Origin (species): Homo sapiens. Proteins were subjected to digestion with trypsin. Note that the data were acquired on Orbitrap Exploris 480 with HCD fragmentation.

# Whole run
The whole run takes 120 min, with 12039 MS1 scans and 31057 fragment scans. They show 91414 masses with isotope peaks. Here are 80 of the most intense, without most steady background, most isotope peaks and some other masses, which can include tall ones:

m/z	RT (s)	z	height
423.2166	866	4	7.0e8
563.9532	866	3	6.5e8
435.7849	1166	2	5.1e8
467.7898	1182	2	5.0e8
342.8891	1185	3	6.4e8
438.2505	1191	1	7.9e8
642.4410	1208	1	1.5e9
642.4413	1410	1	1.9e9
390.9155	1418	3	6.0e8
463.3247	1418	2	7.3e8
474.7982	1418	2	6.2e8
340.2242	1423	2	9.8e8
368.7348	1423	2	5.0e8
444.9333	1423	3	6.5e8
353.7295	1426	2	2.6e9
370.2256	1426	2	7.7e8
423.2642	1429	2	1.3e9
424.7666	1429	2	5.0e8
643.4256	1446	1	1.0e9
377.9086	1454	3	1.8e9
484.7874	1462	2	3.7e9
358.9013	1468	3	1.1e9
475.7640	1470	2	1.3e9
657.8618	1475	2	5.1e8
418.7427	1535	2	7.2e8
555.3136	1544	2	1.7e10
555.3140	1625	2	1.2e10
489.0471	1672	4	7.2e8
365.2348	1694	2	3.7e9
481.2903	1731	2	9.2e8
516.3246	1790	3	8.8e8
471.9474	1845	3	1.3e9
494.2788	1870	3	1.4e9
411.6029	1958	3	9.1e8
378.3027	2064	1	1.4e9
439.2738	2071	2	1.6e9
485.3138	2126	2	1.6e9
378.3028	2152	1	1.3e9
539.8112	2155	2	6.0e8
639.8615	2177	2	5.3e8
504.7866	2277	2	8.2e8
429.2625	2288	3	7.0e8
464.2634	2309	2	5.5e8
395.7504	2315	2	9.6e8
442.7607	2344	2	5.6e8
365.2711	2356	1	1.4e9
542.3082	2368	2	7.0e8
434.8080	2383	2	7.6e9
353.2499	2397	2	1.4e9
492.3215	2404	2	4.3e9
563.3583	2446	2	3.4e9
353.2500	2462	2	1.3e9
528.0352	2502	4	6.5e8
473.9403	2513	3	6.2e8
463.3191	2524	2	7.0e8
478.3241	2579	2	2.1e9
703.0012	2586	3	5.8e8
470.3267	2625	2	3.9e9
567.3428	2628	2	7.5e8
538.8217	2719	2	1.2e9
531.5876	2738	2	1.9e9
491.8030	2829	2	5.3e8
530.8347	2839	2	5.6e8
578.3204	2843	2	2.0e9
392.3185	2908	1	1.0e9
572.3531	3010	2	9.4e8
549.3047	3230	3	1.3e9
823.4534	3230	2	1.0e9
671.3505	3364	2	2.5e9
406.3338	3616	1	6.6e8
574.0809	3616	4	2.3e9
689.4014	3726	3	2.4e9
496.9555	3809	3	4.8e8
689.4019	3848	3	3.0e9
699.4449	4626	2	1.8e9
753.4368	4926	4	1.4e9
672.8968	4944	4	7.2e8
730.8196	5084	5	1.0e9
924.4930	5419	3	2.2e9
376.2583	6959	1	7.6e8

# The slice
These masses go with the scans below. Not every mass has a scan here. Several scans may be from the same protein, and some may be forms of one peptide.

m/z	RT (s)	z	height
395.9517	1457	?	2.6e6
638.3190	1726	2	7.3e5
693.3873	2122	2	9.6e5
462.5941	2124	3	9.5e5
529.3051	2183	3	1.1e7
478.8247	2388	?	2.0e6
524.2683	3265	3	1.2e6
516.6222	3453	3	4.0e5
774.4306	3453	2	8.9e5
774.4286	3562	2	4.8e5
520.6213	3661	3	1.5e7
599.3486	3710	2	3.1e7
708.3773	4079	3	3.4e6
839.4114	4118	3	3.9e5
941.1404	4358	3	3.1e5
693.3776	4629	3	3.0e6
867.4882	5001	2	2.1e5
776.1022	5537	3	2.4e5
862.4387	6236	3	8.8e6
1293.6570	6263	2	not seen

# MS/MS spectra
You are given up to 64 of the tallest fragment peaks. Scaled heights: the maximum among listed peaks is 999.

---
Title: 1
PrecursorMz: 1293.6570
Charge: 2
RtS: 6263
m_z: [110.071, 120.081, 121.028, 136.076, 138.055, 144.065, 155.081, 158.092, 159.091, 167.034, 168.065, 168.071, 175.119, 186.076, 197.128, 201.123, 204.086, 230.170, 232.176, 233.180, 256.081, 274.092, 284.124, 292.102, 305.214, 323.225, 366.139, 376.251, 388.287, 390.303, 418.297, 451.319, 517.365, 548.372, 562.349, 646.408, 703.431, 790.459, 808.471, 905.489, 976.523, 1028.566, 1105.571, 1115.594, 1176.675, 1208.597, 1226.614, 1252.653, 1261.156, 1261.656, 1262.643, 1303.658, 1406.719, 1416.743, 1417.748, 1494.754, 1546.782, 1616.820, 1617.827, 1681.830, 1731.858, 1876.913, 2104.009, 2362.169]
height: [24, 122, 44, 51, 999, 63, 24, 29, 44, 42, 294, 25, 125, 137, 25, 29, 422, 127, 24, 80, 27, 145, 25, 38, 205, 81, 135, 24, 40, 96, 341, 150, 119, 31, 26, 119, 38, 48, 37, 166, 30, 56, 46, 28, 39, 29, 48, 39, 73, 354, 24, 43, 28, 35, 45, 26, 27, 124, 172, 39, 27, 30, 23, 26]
Fragment assignments: 175.119 (y1 +R) | 418.297 (b1 +[TMTpro]-I) | 517.365 (b2 +V) | 646.408 (b3 +E) | 703.431 (b4 +G) | 790.459 (b5 +S) | 905.489 (b6 +D) | 976.523 (b7 +A) | 1105.571 (b8 +E) | 1406.719 (b11 +IGM) | 158.092 (y1-NH3) | 1028.566 (y8-CH4SO) | 1115.594 (y9-CH4SO) | 1303.658 (y11-CH4SO) | 1416.743 (y12-CH4SO) | 1616.820 (y14-CH4SO) | 1731.858 (y15-CH4SO) | 2104.009 (y19-CH4SO) | 390.303 (a1) | 1261.156 (precursor-CH4SO 2+) | 120.081 (immonium F) | 159.091 (immonium W) | 305.214 (intact tag) | 1261.656 (precursor-CH4SO 2+ iso1) | 1417.748 (y12-CH4SO iso1) | 1617.827 (y14-CH4SO iso1)
Proposed peptides:
1. [TMTpro]-IVEGSDAEIGMSPWQVM[Oxidation]LFR as its M+1 isotope (confidence 0.65)
2. [TMTpro]-IVEGSDAEIGMSPW[Oxidation]QVMLFR as its M+1 isotope (confidence 0.10)
3. [TMTpro]-IVEGSDAEIGMSP[Oxidation]WQVMLFR as its M+1 isotope (confidence 0.10)
4. [TMTpro]-IVEGSDAEIGM[Oxidation]SPWQVMLFR as its M+1 isotope (confidence 0.10)
From: Prothrombin (F2, P00734)

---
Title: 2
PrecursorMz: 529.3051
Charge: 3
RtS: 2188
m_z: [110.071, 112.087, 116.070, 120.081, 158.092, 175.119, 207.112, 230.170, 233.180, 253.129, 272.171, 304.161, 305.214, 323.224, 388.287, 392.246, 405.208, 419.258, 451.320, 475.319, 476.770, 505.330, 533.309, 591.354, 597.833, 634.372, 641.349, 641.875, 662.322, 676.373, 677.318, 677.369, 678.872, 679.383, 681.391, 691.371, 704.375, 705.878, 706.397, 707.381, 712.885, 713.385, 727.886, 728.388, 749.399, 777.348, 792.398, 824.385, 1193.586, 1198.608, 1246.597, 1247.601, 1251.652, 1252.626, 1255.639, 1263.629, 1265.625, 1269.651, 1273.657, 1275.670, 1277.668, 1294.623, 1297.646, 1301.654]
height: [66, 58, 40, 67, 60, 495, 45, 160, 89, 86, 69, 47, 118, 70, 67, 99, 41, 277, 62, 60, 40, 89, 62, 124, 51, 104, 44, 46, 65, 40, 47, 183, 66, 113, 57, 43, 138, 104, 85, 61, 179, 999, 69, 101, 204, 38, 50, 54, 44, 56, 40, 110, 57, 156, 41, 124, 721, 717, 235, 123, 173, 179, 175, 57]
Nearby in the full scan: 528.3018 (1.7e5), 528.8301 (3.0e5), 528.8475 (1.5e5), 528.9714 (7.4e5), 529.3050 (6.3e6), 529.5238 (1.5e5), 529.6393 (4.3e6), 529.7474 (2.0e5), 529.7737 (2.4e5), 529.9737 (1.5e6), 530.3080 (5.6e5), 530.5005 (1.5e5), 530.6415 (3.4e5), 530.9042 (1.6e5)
Fragment assignments: 175.119 (y1 +R) | 304.161 (y2 +E) | 405.208 (y3 +T) | 419.258 (y4 2+ +K[TMTpro]) | 476.770 (y5 2+ +D) | 597.833 (y7 2+ +LE) | 392.246 (b1 +[TMTpro]-S) | 505.330 (b2 +L) | 634.372 (b3 +E) | 749.399 (b4 +D) | 591.354 (b5 2+ +K[TMTpro]) | 641.875 (b6 2+ +T) | 706.397 (b7 2+ +E) | 158.092 (y1-NH3) | 112.087 (immonium R-NH3) | 305.214 (intact tag)
Proposed peptides:
1. [TMTpro]-SLEDK[TMTpro]TER (confidence 0.99)
From: Prothrombin (F2, P00734)

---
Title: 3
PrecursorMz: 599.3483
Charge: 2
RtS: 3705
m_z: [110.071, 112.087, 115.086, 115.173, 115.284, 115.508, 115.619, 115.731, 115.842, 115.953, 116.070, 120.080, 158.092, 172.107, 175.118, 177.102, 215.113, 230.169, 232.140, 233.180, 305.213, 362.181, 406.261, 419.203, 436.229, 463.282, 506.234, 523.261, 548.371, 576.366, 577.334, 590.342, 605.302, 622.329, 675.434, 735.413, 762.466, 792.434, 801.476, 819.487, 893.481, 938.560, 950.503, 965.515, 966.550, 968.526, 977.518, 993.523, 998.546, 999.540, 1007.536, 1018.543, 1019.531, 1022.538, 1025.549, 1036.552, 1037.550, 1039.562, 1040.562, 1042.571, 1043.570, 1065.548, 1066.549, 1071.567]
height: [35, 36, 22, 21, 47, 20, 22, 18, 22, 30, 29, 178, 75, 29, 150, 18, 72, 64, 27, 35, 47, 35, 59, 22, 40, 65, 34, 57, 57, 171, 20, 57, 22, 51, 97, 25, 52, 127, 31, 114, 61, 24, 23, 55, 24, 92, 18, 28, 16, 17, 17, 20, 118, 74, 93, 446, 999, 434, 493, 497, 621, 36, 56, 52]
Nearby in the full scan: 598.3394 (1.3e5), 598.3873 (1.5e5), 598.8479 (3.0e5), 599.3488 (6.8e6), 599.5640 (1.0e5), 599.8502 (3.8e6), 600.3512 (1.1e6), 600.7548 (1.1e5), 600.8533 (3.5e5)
Fragment assignments: 175.118 (y1 +R) | 232.140 (y2 +G) | 436.229 (y4 +GF) | 523.261 (y5 +S) | 622.329 (y6 +V) | 735.413 (y7 +I) | 792.434 (y8 +G) | 406.261 (b1 +[TMTpro]-T) | 463.282 (b2 +G) | 576.366 (b3 +I) | 675.434 (b4 +V) | 762.466 (b5 +S) | 819.487 (b6 +G) | 966.550 (b7 +F) | 158.092 (y1-NH3) | 215.113 (y2-NH3) | 362.181 (y3-NH3) | 419.203 (y4-NH3) | 506.234 (y5-NH3) | 605.302 (y6-NH3) | 801.476 (b6-H2O) | 548.371 (a3) | 938.560 (a7) | 590.342 (precursor-H2O 2+) | 112.087 (immonium R-NH3) | 120.080 (immonium F) | 305.213 (intact tag)
Proposed peptides:
1. [TMTpro]-TGIVSGFGR (confidence 0.99)
From: Coagulation factor X (F10, P00742)

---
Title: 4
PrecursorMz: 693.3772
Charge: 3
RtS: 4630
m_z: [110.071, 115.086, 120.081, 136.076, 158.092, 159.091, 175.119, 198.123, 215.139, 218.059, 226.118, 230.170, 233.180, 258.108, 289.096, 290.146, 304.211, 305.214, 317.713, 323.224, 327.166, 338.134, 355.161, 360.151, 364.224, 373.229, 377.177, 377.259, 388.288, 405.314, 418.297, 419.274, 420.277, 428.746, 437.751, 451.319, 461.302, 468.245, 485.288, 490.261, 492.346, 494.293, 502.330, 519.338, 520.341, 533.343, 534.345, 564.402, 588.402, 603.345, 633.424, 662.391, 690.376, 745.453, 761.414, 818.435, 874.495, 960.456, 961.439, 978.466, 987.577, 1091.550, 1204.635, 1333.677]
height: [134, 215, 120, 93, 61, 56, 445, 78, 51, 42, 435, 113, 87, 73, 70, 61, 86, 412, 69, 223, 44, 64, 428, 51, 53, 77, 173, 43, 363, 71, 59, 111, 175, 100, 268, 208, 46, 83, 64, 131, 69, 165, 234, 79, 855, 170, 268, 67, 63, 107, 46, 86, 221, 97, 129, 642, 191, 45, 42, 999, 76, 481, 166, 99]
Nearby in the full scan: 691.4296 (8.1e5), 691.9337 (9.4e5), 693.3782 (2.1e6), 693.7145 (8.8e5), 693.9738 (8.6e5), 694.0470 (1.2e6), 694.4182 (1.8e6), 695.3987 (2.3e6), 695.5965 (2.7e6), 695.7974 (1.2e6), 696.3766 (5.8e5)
Fragment assignments: 175.119 (y1 +R) | 290.146 (y2 +D) | 377.177 (y3 +S) | 490.261 (y4 +I) | 603.345 (y5 +L) | 690.376 (y6 +S) | 761.414 (y7 +A) | 818.435 (y8 +G) | 978.466 (y9 +C[Carbamidomethyl]) | 1091.550 (y10 +L) | 1204.635 (y11 +L) | 1333.677 (y12 +E) | 520.341 (b2 +[TMTpro]-KS) | 745.453 (b4 +PQ) | 373.229 (b4 2+) | 874.495 (b5 +E) | 437.751 (b5 2+) | 987.577 (b6 +L) | 494.293 (b6 2+) | 158.092 (y1-NH3) | 360.151 (y3-NH3) | 960.456 (y9-H2O) | 961.439 (y9-NH3) | 502.330 (b2-H2O) | 364.224 (b4-H2O 2+) | 428.746 (b5-H2O 2+) | 485.288 (b6-H2O 2+) | 405.314 (a1) | 492.346 (a2) | 198.123 (int PQ-CO) | 218.059 (int C[Carbamidomethyl]G) | 226.118 (int PQ) | 258.108 (int QE) | 289.096 (int C[Carbamidomethyl]GA) | 355.161 (int PQE) | 468.245 (int PQEL) | 305.214 (intact tag)
Proposed peptides:
1. [TMTpro]-KSPQELLC[Carbamidomethyl]GASLISDR (confidence 0.60)
2. K[TMTpro]SPQELLC[Carbamidomethyl]GASLISDR (confidence 0.40)
From: Prothrombin (F2, P00734)

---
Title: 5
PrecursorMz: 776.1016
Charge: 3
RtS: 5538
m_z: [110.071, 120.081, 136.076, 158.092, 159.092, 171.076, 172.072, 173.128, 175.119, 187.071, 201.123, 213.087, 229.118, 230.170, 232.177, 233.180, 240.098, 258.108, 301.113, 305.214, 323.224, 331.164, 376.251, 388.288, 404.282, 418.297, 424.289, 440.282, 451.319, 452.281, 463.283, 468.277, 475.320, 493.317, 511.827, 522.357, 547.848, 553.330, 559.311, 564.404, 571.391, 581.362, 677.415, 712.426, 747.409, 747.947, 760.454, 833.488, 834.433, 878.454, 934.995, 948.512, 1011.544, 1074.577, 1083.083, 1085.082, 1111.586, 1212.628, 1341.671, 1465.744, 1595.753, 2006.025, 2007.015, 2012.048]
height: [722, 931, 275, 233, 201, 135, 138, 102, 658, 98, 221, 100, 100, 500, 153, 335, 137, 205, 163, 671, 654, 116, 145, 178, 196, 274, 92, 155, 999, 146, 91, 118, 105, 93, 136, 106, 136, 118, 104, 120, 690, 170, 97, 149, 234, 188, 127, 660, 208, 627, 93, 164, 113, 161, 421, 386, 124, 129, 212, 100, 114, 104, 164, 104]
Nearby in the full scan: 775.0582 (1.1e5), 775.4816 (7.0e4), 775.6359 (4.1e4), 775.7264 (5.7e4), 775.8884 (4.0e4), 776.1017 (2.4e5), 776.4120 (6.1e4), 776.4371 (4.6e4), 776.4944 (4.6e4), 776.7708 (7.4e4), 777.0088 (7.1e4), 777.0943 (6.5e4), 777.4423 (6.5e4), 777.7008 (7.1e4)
Fragment assignments: 175.119 (y1 +R) | 571.391 (y5) | 833.488 (y7 +FD) | 948.512 (y8 +D) | 1111.586 (y9 +Y) | 1212.628 (y10 +T) | 1341.671 (y11 +E) | 452.281 (b1 +[TMTpro]-F) | 553.330 (b2 +T) | 493.317 (b3 2+ +K[TMTpro]) | 747.409 (b7 2+) | 878.454 (b9 2+ +FD) | 934.995 (b10 2+ +I) | 158.092 (y1-NH3) | 1011.544 (b12-NH3 2+) | 424.289 (a1) | 120.081 (immonium F) | 136.076 (immonium Y) | 305.214 (intact tag)
Proposed peptides:
1. [TMTpro]-FTK[TMTpro]ETYDFDIAVLR (confidence 0.99)
From: Coagulation factor X (F10, P00742)

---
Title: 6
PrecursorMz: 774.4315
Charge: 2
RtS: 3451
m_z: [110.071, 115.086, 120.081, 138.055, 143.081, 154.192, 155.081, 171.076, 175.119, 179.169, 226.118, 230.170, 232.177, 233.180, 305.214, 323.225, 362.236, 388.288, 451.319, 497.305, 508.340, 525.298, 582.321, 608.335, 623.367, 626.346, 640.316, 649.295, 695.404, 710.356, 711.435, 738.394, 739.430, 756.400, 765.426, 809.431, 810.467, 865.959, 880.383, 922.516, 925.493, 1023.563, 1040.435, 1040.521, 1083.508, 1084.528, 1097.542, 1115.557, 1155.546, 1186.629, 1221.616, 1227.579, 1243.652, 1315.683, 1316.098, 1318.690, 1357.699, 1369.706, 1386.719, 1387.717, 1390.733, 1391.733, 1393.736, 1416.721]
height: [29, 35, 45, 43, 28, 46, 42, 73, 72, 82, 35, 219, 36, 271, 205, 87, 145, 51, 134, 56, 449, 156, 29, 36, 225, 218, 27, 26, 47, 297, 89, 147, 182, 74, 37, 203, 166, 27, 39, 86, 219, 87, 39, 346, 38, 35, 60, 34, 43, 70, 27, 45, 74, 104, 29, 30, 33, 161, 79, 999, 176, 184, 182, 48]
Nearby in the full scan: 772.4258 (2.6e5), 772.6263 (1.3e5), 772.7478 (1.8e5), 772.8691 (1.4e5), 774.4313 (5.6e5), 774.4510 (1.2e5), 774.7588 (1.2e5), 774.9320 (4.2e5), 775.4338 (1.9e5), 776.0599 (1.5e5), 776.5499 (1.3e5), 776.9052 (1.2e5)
Fragment assignments: 451.319 (y1 +K[TMTpro]) | 508.340 (y2 +G) | 623.367 (y3 +N[Deamidated]) | 738.394 (y4 +D) | 809.431 (y5 +A) | 922.516 (y6 +L) | 1023.563 (y7 +T) | 1186.629 (y8 +Y) | 362.236 (b1 +[TMTpro]-G) | 525.298 (b2 +Y) | 626.346 (b3 +T) | 739.430 (b4 +L) | 810.467 (b5 +A) | 925.493 (b6 +D) | 1040.521 (b7 +N[Deamidated]) | 1097.542 (b8 +G) | 608.335 (b3-H2O) | 497.305 (a2) | 711.435 (a4) | 765.426 (precursor-H2O 2+) | 305.214 (intact tag)
Proposed peptides:
1. [TMTpro]-GYTLADN[Deamidated]GK[TMTpro] (confidence 0.99)
From: Coagulation factor X (F10, P00742)

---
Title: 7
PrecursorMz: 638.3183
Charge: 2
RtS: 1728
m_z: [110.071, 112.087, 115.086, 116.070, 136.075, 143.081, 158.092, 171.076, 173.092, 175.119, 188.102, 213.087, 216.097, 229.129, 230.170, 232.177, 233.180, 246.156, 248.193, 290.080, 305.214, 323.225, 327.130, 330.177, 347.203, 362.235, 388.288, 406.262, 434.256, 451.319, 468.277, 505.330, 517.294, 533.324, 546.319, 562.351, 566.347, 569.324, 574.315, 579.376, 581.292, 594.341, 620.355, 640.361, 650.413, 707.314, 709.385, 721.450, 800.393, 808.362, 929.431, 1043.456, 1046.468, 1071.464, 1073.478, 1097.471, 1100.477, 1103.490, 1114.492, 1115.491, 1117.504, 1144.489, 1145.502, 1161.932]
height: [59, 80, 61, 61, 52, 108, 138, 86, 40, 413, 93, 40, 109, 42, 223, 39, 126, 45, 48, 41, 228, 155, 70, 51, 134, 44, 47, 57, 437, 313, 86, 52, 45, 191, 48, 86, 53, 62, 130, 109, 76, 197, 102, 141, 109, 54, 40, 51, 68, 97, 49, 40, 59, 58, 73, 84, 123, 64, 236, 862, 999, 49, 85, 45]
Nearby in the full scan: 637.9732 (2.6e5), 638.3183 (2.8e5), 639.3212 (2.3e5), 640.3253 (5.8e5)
Fragment assignments: 175.119 (y1 +R) | 246.156 (y2 +A) | 347.203 (y3 +T) | 707.314 (y6 +AC[Carbamidomethyl]E) | 808.362 (y7 +T) | 468.277 (b1 +[TMTpro]-Y) | 569.324 (b2 +T) | 640.361 (b3 +A) | 800.393 (b4 +C[Carbamidomethyl]) | 929.431 (b5 +E) | 158.092 (y1-NH3) | 229.129 (y2-NH3) | 330.177 (y3-NH3) | 112.087 (immonium R-NH3) | 136.075 (immonium Y) | 305.214 (intact tag)
Proposed peptides:
1. [TMTpro]-YTAC[Carbamidomethyl]ETAR (confidence 0.99)
From: Prothrombin (F2, P00734)

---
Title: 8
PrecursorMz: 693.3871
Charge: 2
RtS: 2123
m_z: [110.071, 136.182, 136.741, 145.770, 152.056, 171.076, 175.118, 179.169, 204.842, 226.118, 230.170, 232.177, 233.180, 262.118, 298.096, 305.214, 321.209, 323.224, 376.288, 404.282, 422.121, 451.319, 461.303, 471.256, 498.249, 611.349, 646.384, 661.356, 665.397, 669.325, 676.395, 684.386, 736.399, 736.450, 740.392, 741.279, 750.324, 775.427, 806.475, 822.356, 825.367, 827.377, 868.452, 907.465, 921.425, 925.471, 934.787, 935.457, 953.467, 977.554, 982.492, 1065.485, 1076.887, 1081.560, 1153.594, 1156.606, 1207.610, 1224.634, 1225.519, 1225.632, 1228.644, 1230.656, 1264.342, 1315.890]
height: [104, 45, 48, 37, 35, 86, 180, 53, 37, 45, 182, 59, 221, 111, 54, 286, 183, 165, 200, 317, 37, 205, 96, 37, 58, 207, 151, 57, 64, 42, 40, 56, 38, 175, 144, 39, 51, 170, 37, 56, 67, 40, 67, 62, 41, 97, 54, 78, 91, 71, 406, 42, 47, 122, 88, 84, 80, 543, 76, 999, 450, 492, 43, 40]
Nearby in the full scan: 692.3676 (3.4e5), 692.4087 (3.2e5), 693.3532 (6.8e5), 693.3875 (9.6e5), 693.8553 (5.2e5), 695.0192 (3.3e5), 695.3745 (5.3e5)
Fragment assignments: 451.319 (y1 +K[TMTpro]) | 611.349 (y2 +C[Carbamidomethyl]) | 740.392 (y3 +E) | 868.452 (y4 +Q) | 925.471 (y5 +G) | 982.492 (y6 +G) | 404.282 (b1 +[TMTpro]-V) | 461.303 (b2 +G) | 646.384 (b4 +GQ) | 775.427 (b5 +E) | 935.457 (b6 +C[Carbamidomethyl]) | 907.465 (y5-H2O) | 376.288 (a1) | 684.386 (precursor-H2O 2+) | 305.214 (intact tag)
Proposed peptides:
1. [TMTpro]-VGGQEC[Carbamidomethyl]K[TMTpro] (confidence 0.99)
From: Coagulation factor X (F10, P00742)

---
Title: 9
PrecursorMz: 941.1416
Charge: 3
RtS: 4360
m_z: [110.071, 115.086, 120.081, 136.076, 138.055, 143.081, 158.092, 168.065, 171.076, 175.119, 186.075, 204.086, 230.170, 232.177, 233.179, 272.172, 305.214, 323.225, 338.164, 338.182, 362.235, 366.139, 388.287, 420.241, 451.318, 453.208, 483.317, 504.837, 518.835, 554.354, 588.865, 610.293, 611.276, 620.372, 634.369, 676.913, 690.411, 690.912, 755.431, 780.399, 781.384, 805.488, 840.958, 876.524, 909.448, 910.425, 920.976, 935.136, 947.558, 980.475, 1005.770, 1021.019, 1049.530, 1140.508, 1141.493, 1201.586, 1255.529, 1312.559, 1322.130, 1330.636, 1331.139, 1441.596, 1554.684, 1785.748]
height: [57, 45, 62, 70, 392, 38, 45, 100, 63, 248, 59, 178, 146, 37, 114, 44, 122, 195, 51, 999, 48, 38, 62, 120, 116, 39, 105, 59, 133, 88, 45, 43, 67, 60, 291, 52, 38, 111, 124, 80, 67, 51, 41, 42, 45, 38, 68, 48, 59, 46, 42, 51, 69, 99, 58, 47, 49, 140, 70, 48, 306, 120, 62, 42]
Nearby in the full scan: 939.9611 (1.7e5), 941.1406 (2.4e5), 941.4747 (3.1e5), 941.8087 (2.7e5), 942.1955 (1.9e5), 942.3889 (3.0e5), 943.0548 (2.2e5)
Fragment assignments: 175.119 (y1 +R) | 338.182 (y2 +Y) | 453.208 (y3 +N[Deamidated]) | 611.276 (y5 +GT) | 781.384 (y7 +GL) | 910.425 (y8 +E) | 1141.493 (y10 +C[Carbamidomethyl]A) | 1255.529 (y11 +N) | 1312.559 (y12 +G) | 1441.596 (y13 +E) | 1554.684 (y14 +L) | 1785.748 (y16 +AC[Carbamidomethyl]) | 1201.586 (y19 2+ +K[TMTpro]LA) | 420.241 (b1 +[TMTpro]-D) | 483.317 (b3 2+ +K[TMTpro]L) | 518.835 (b4 2+ +A) | 554.354 (b5 2+ +A) | 634.369 (b6 2+ +C[Carbamidomethyl]) | 690.912 (b7 2+ +L) | 755.431 (b8 2+ +E) | 840.958 (b10 2+ +GN) | 920.976 (b11 2+ +C[Carbamidomethyl]) | 1021.019 (b13 2+ +AE) | 1049.530 (b14 2+ +G) | 158.092 (y1-NH3) | 935.136 (precursor-H2O 3+) | 115.086 (int AA-CO) | 143.081 (int AA) | 136.076 (immonium Y) | 305.214 (intact tag)
Proposed peptides:
1. [TMTpro]-DK[TMTpro]LAAC[Carbamidomethyl]LEGNC[Carbamidomethyl]AEGLGTN[Deamidated]YR (confidence 0.99)
From: Prothrombin (F2, P00734)

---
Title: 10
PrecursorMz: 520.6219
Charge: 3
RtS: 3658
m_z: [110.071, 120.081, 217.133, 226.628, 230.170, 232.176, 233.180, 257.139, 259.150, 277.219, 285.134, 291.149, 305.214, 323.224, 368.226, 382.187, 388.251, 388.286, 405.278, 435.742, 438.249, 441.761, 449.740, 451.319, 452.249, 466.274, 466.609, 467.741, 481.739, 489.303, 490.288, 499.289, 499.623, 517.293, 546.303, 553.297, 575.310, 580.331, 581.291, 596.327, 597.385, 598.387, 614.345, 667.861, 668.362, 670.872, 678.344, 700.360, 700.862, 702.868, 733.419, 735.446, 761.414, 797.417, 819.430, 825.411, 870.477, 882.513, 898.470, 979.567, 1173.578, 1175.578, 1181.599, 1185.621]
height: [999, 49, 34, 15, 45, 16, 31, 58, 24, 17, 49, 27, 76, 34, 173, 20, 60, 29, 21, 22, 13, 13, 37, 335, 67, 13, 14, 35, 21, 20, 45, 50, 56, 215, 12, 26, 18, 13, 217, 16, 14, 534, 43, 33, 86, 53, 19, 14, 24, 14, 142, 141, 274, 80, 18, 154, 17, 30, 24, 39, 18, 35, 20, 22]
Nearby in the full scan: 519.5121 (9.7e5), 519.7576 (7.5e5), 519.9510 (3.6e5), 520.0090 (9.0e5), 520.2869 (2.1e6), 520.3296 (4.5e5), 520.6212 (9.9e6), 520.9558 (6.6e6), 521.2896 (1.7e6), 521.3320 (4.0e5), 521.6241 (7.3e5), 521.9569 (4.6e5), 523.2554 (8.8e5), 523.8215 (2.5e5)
Fragment assignments: 451.319 (y1 +K[TMTpro]) | 598.387 (y2 +F) | 735.446 (y3 +H) | 368.226 (y3 2+) | 882.513 (y4 +F) | 441.761 (y4 2+) | 979.567 (y5 +P) | 490.288 (y5 2+) | 452.249 (b1 +[TMTpro]-M[Oxidation]) | 581.291 (b2 +E) | 678.344 (b3 +P) | 825.411 (b4 +F) | 481.739 (b5 2+ +H) | 517.293 (b2-CH4SO) | 614.345 (b3-CH4SO) | 761.414 (b4-CH4SO) | 898.470 (b5-CH4SO) | 553.297 (a2) | 797.417 (a4) | 499.289 (precursor-CH4SO 3+) | 257.139 (int FH-CO) | 285.134 (int FH) | 382.187 (int PFH) | 110.071 (immonium H) | 120.081 (immonium F) | 305.214 (intact tag) | 499.623 (precursor-CH4SO 3+ iso1)
Proposed peptides:
1. [TMTpro]-M[Oxidation]EPFHFK[TMTpro] (confidence 0.99)
From: Plasma protease C1 inhibitor (SERPING1, P05155)

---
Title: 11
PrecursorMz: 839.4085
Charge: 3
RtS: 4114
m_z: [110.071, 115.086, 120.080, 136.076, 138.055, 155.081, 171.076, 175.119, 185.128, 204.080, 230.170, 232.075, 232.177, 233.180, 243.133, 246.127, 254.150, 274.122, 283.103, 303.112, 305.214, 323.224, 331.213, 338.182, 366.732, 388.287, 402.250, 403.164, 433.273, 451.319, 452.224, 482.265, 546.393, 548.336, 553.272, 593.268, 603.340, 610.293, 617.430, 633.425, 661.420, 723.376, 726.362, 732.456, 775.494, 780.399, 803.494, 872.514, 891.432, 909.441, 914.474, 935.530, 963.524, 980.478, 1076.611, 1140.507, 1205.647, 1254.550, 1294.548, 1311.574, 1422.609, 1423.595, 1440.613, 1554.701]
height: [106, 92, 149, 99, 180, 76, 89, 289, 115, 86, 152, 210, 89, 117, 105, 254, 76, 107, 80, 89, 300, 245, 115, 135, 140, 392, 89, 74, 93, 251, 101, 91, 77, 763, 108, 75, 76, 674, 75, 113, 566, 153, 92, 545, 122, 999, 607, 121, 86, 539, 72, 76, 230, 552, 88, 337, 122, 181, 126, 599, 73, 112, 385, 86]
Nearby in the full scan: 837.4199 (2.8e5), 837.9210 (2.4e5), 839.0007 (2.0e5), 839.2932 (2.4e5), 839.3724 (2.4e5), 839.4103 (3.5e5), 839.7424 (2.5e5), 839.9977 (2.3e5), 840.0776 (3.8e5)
Fragment assignments: 175.119 (y1 +R) | 338.182 (y2 +Y) | 452.224 (y3 +N) | 553.272 (y4 +T) | 610.293 (y5 +G) | 723.376 (y6 +L) | 780.399 (y7 +G) | 909.441 (y8 +E) | 980.478 (y9 +A) | 1140.507 (y10 +C[Carbamidomethyl]) | 1254.550 (y11 +N) | 1311.574 (y12 +G) | 1440.613 (y13 +E) | 548.336 (b2 +DK[TMTpro]) | 661.420 (b3 +L) | 331.213 (b3 2+) | 732.456 (b4 +A) | 366.732 (b4 2+) | 803.494 (b5 +A) | 402.250 (b5 2+) | 963.524 (b6 +C[Carbamidomethyl]) | 482.265 (b6 2+) | 1076.611 (b7 +L) | 1205.647 (b8 +E) | 593.268 (y5-NH3) | 891.432 (y8-H2O) | 1294.548 (y12-NH3) | 1422.609 (y13-H2O) | 1423.595 (y13-NH3) | 633.425 (a3) | 775.494 (a5) | 935.530 (a6) | 185.128 (int LA) | 204.080 (int AC[Carbamidomethyl]-CO) | 232.075 (int AC[Carbamidomethyl]) | 243.133 (int LE) | 246.127 (int C[Carbamidomethyl]L-CO) | 274.122 (int C[Carbamidomethyl]L) | 303.112 (int AAC[Carbamidomethyl]) | 403.164 (int C[Carbamidomethyl]LE) | 546.393 (int K[TMTpro]L) | 617.430 (int K[TMTpro]LA) | 136.076 (immonium Y) | 305.214 (intact tag)
Proposed peptides:
1. DK[TMTpro]LAAC[Carbamidomethyl]LEGNC[Carbamidomethyl]AEGLGTNYR (confidence 0.70)
2. K[TMTpro]DLAAC[Carbamidomethyl]LEGNC[Carbamidomethyl]AEGLGTNYR (confidence 0.30)
From: Prothrombin (F2, P00734), if the peptide is right

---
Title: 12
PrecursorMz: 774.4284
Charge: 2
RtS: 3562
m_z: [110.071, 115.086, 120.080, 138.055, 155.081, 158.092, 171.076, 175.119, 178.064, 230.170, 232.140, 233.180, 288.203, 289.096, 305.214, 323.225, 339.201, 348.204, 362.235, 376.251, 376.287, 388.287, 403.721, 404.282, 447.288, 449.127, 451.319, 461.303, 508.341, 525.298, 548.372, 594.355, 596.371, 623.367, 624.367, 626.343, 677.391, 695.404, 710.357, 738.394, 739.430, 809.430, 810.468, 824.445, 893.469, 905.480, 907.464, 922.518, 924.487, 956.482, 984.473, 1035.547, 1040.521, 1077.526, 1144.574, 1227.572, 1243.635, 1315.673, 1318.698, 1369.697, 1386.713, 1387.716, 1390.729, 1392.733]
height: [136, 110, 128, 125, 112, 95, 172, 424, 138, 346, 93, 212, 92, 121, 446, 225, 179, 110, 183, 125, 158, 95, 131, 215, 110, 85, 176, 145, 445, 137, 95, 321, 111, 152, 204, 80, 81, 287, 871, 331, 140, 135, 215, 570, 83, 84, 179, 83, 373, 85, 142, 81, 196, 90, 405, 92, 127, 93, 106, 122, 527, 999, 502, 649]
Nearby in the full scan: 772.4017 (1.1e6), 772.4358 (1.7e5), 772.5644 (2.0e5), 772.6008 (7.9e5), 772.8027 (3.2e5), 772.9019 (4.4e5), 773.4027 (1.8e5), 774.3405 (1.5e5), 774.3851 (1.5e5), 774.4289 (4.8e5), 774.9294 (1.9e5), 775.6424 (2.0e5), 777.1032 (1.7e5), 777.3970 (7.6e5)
Same precursor as scan 6, but 2 min later. Recurring here: scan 6's b5, b7, y1, y2, y3, y4, y5 and y6.
Fragment assignments: 451.319 (y1 +K[TMTpro]) | 508.341 (y2 +G) | 623.367 (y3 +N[Deamidated]) | 738.394 (y4 +D) | 809.430 (y5 +A) | 922.518 (y6 +L) | 362.235 (b1 +[TMTpro]-G) | 525.298 (b2 +Y) | 626.343 (b3 +T) | 739.430 (b4 +L) | 810.468 (b5 +A) | 1040.521 (b7 +DN[Deamidated]) | 905.480 (y6-NH3) | 305.214 (intact tag)
Proposed peptides:
1. [TMTpro]-GYTLADN[Deamidated]GK[TMTpro] (confidence 0.99)
From: Coagulation factor X (F10, P00742)

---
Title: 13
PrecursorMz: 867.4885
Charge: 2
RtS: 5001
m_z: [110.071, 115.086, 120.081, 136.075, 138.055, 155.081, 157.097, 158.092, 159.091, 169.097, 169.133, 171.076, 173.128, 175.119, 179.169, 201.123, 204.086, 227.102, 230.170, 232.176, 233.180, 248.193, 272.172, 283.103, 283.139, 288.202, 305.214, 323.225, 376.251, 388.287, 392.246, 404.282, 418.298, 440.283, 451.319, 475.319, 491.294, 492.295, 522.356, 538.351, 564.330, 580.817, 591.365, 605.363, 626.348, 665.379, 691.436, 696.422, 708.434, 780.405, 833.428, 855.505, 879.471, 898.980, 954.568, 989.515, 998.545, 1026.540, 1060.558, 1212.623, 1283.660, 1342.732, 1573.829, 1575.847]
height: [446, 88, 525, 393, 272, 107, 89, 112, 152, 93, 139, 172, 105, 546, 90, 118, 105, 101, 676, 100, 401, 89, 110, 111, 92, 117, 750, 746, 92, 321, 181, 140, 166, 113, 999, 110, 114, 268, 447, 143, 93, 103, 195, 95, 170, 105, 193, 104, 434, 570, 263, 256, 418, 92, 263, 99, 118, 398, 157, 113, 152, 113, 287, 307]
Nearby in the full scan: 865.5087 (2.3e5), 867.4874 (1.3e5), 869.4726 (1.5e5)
Fragment assignments: 451.319 (y1 +K[TMTpro]) | 522.356 (y2 +A) | 708.434 (y3 +W) | 855.505 (y4 +F) | 954.568 (y5 +V) | 1342.732 (y9) | 392.246 (b1 +[TMTpro]-S) | 564.330 (b3 +TA) | 665.379 (b4 +T) | 780.405 (b5 +D) | 879.471 (b6 +V) | 1026.540 (b7 +F) | 1212.623 (b8 +W) | 1283.660 (b9 +A) | 998.545 (a7) | 120.081 (immonium F) | 159.091 (immonium W) | 305.214 (intact tag)
Proposed peptides:
1. [TMTpro]-STATDVFWAK[TMTpro] (confidence 0.99)
From: Prothrombin (F2, P00734)

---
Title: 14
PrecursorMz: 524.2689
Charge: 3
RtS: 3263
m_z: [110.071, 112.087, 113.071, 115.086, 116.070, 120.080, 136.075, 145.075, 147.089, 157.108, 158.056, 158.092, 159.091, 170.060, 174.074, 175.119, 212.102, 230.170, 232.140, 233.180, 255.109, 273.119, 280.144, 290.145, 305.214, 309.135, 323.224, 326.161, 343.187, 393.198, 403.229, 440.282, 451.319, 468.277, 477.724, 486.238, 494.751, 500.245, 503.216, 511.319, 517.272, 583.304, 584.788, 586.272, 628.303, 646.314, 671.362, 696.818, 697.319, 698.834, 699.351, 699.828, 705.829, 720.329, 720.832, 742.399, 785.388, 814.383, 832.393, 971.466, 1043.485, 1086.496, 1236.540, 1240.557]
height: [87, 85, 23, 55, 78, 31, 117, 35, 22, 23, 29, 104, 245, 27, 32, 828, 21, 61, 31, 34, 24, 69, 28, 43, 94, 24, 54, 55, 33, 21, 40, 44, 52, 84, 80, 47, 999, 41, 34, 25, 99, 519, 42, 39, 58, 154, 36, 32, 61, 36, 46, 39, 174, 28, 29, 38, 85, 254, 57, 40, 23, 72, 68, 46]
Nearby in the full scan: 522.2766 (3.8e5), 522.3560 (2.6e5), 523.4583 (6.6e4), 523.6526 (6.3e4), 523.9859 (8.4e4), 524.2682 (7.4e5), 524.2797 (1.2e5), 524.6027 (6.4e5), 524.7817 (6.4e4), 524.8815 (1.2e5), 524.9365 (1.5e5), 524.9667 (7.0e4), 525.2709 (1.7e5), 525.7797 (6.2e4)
Fragment assignments: 175.119 (y1 +R) | 290.145 (y2 +D) | 403.229 (y3 +L) | 517.272 (y4 +N) | 646.314 (y5 +E) | 494.751 (y7 2+ +WR) | 468.277 (b1 +[TMTpro]-Y) | 583.304 (b2 +N[Deamidated]) | 584.788 (b6 2+) | 157.108 (y1-H2O) | 158.092 (y1-NH3) | 273.119 (y2-NH3) | 500.245 (y4-NH3) | 628.303 (y5-H2O) | 785.388 (y6-NH3) | 393.198 (y6-NH3 2+) | 971.466 (y7-NH3) | 486.238 (y7-NH3 2+) | 1086.496 (y8-NH3) | 440.282 (a1) | 343.187 (int WR) | 586.272 (int WREN) | 112.087 (immonium R-NH3) | 136.075 (immonium Y) | 159.091 (immonium W) | 305.214 (intact tag)
Proposed peptides:
1. [TMTpro]-YN[Deamidated]WRENLDR (confidence 0.99)
From: Prothrombin (F2, P00734)

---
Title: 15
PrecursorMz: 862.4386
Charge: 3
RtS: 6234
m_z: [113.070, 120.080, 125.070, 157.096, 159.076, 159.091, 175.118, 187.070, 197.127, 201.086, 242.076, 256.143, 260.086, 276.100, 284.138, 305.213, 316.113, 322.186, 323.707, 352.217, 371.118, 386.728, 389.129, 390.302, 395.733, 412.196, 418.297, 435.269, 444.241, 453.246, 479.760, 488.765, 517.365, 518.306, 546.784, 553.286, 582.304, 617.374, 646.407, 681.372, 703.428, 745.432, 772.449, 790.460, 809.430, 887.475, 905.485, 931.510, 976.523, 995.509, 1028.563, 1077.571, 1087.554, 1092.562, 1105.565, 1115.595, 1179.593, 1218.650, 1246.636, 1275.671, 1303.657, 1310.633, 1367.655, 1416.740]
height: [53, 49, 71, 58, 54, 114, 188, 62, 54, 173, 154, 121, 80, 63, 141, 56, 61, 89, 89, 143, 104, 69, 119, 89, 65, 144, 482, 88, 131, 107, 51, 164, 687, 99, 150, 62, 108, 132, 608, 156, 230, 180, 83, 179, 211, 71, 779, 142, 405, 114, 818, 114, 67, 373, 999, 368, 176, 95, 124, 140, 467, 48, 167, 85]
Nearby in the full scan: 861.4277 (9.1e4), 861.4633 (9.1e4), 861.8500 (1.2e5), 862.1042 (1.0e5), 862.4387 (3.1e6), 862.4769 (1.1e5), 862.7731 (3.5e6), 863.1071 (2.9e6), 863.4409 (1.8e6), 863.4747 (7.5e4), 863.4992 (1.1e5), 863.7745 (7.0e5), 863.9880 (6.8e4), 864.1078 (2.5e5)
Fragment assignments: 175.118 (y1 +R) | 322.186 (y2 +F) | 435.269 (y3 +L) | 582.304 (y4 +M[Oxidation]) | 681.372 (y5 +V) | 809.430 (y6 +Q) | 995.509 (y7 +W) | 1092.562 (y8 +P) | 546.784 (y8 2+) | 1179.593 (y9 +S) | 1310.633 (y10 +M) | 1367.655 (y11 +G) | 418.297 (b1 +[TMTpro]-I) | 517.365 (b2 +V) | 646.407 (b3 +E) | 703.428 (b4 +G) | 790.460 (b5 +S) | 905.485 (b6 +D) | 976.523 (b7 +A) | 1105.565 (b8 +E) | 1218.650 (b9 +I) | 1275.671 (b10 +G) | 518.306 (y4-CH4SO) | 617.374 (y5-CH4SO) | 745.432 (y6-CH4SO) | 931.510 (y7-CH4SO) | 1028.563 (y8-CH4SO) | 1115.595 (y9-CH4SO) | 1246.636 (y10-CH4SO) | 1303.657 (y11-CH4SO) | 1416.740 (y12-CH4SO) | 772.449 (b5-H2O) | 887.475 (b6-H2O) | 1087.554 (b8-H2O) | 390.302 (a1) | 1077.571 (a8) | 159.076 (int EG-CO) | 187.070 (int EG) | 201.086 (int AE) | 242.076 (int GSD-H2O) | 256.143 (int PW-CO) | 260.086 (int GSD) | 276.100 (int GMS) | 284.138 (int PW) | 316.113 (int DAE) | 389.129 (int EGSD) | 412.196 (int PWQ) | 120.080 (immonium F) | 159.091 (immonium W) | 305.213 (intact tag)
Proposed peptides:
1. [TMTpro]-IVEGSDAEIGMSPWQVM[Oxidation]LFR (confidence 0.99)
From: Prothrombin (F2, P00734)

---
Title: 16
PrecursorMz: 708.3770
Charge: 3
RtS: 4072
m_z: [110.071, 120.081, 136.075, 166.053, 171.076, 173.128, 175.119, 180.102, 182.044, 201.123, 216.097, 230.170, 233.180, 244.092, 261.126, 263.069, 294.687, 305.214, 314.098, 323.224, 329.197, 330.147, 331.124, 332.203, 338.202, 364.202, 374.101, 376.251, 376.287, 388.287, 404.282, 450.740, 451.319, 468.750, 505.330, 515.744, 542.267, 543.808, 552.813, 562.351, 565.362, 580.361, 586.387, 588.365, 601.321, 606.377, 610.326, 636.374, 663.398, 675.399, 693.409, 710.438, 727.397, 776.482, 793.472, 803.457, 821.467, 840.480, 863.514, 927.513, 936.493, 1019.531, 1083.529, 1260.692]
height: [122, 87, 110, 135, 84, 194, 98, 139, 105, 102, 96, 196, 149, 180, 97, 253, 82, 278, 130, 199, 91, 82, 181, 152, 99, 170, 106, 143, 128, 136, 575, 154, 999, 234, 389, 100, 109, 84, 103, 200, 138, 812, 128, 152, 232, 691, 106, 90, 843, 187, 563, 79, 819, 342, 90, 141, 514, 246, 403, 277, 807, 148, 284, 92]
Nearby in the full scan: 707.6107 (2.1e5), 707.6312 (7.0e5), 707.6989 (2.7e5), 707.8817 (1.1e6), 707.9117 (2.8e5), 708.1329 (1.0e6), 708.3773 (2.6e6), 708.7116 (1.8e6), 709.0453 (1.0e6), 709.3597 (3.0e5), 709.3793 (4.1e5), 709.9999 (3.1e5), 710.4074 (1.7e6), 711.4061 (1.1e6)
Fragment assignments: 451.319 (y1 +K[TMTpro]) | 580.361 (y2 +E) | 727.397 (y3 +M[Oxidation]) | 364.202 (y3 2+) | 840.480 (y4 +I) | 927.513 (y5 +S) | 404.282 (b1 +[TMTpro]-V) | 505.330 (b2 +T) | 606.377 (b3 +T) | 693.409 (b4 +S) | 821.467 (b5 +Q) | 936.493 (b6 +D) | 1083.529 (b7 +M[Oxidation]) | 562.351 (y2-H2O) | 663.398 (y3-CH4SO) | 332.203 (y3-CH4SO 2+) | 776.482 (y4-CH4SO) | 863.514 (y5-CH4SO) | 588.365 (b3-H2O) | 675.399 (b4-H2O) | 803.457 (b5-H2O) | 1019.531 (b7-CH4SO) | 376.287 (a1) | 793.472 (a5) | 173.128 (int LS-CO) | 201.123 (int LS) | 216.097 (int SQ) | 244.092 (int QD) | 261.126 (int M[Oxidation]L) | 263.069 (int DM[Oxidation]) | 331.124 (int SQD) | 305.214 (intact tag)
Proposed peptides:
1. [TMTpro]-VTTSQDM[Oxidation]LSIM[Oxidation]EK[TMTpro] (confidence 0.99)
From: Plasma protease C1 inhibitor (SERPING1, P05155)

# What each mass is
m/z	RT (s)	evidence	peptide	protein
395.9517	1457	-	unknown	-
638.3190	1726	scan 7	[TMTpro]-YTAC[Carbamidomethyl]ETAR	F2
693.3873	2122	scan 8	[TMTpro]-VGGQEC[Carbamidomethyl]K[TMTpro]	F10
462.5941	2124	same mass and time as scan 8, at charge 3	[TMTpro]-VGGQEC[Carbamidomethyl]K[TMTpro]	F10
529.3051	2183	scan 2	[TMTpro]-SLEDK[TMTpro]TER	F2
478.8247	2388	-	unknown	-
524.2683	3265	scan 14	[TMTpro]-YN[Deamidated]WRENLDR	F2
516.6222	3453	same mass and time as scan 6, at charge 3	[TMTpro]-GYTLADN[Deamidated]GK[TMTpro]	F10
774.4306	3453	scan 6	[TMTpro]-GYTLADN[Deamidated]GK[TMTpro]	F10
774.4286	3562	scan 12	[TMTpro]-GYTLADN[Deamidated]GK[TMTpro]	F10
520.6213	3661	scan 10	[TMTpro]-M[Oxidation]EPFHFK[TMTpro]	SERPING1
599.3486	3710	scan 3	[TMTpro]-TGIVSGFGR	F10
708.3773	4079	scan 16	[TMTpro]-VTTSQDM[Oxidation]LSIM[Oxidation]EK[TMTpro]	SERPING1
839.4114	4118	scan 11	DK[TMTpro]LAAC[Carbamidomethyl]LEGNC[Carbamidomethyl]AEGLGTNYR (uncertain)	F2, if the peptide is right
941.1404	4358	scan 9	[TMTpro]-DK[TMTpro]LAAC[Carbamidomethyl]LEGNC[Carbamidomethyl]AEGLGTN[Deamidated]YR	F2
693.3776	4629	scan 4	[TMTpro]-KSPQELLC[Carbamidomethyl]GASLISDR (site uncertain)	F2
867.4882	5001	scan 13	[TMTpro]-STATDVFWAK[TMTpro]	F2
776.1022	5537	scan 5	[TMTpro]-FTK[TMTpro]ETYDFDIAVLR	F10
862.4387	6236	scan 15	[TMTpro]-IVEGSDAEIGMSPWQVM[Oxidation]LFR	F2
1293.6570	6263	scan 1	[TMTpro]-IVEGSDAEIGMSPWQVM[Oxidation]LFR as its M+1 isotope (site uncertain)	F2

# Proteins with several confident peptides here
- Scans 1, 2, 4, 7, 9, 13, 14 and 15: 7 peptides of Prothrombin (F2, P00734). These scans cover residues 77-94, 98-117, 346-353, 364-399 and 453-461 of its 622 residues. Scan 11 may belong here too.
- Scans 3, 5, 6, 8 and 12: 4 peptides of Coagulation factor X (F10, P00742). These scans cover residues 154-162, 236-242, 314-327 and 358-366 of its 488 residues.
- Scans 10 and 16: 2 peptides of Plasma protease C1 inhibitor (SERPING1, P05155). These scans cover residues 310-316 and 403-415 of its 500 residues.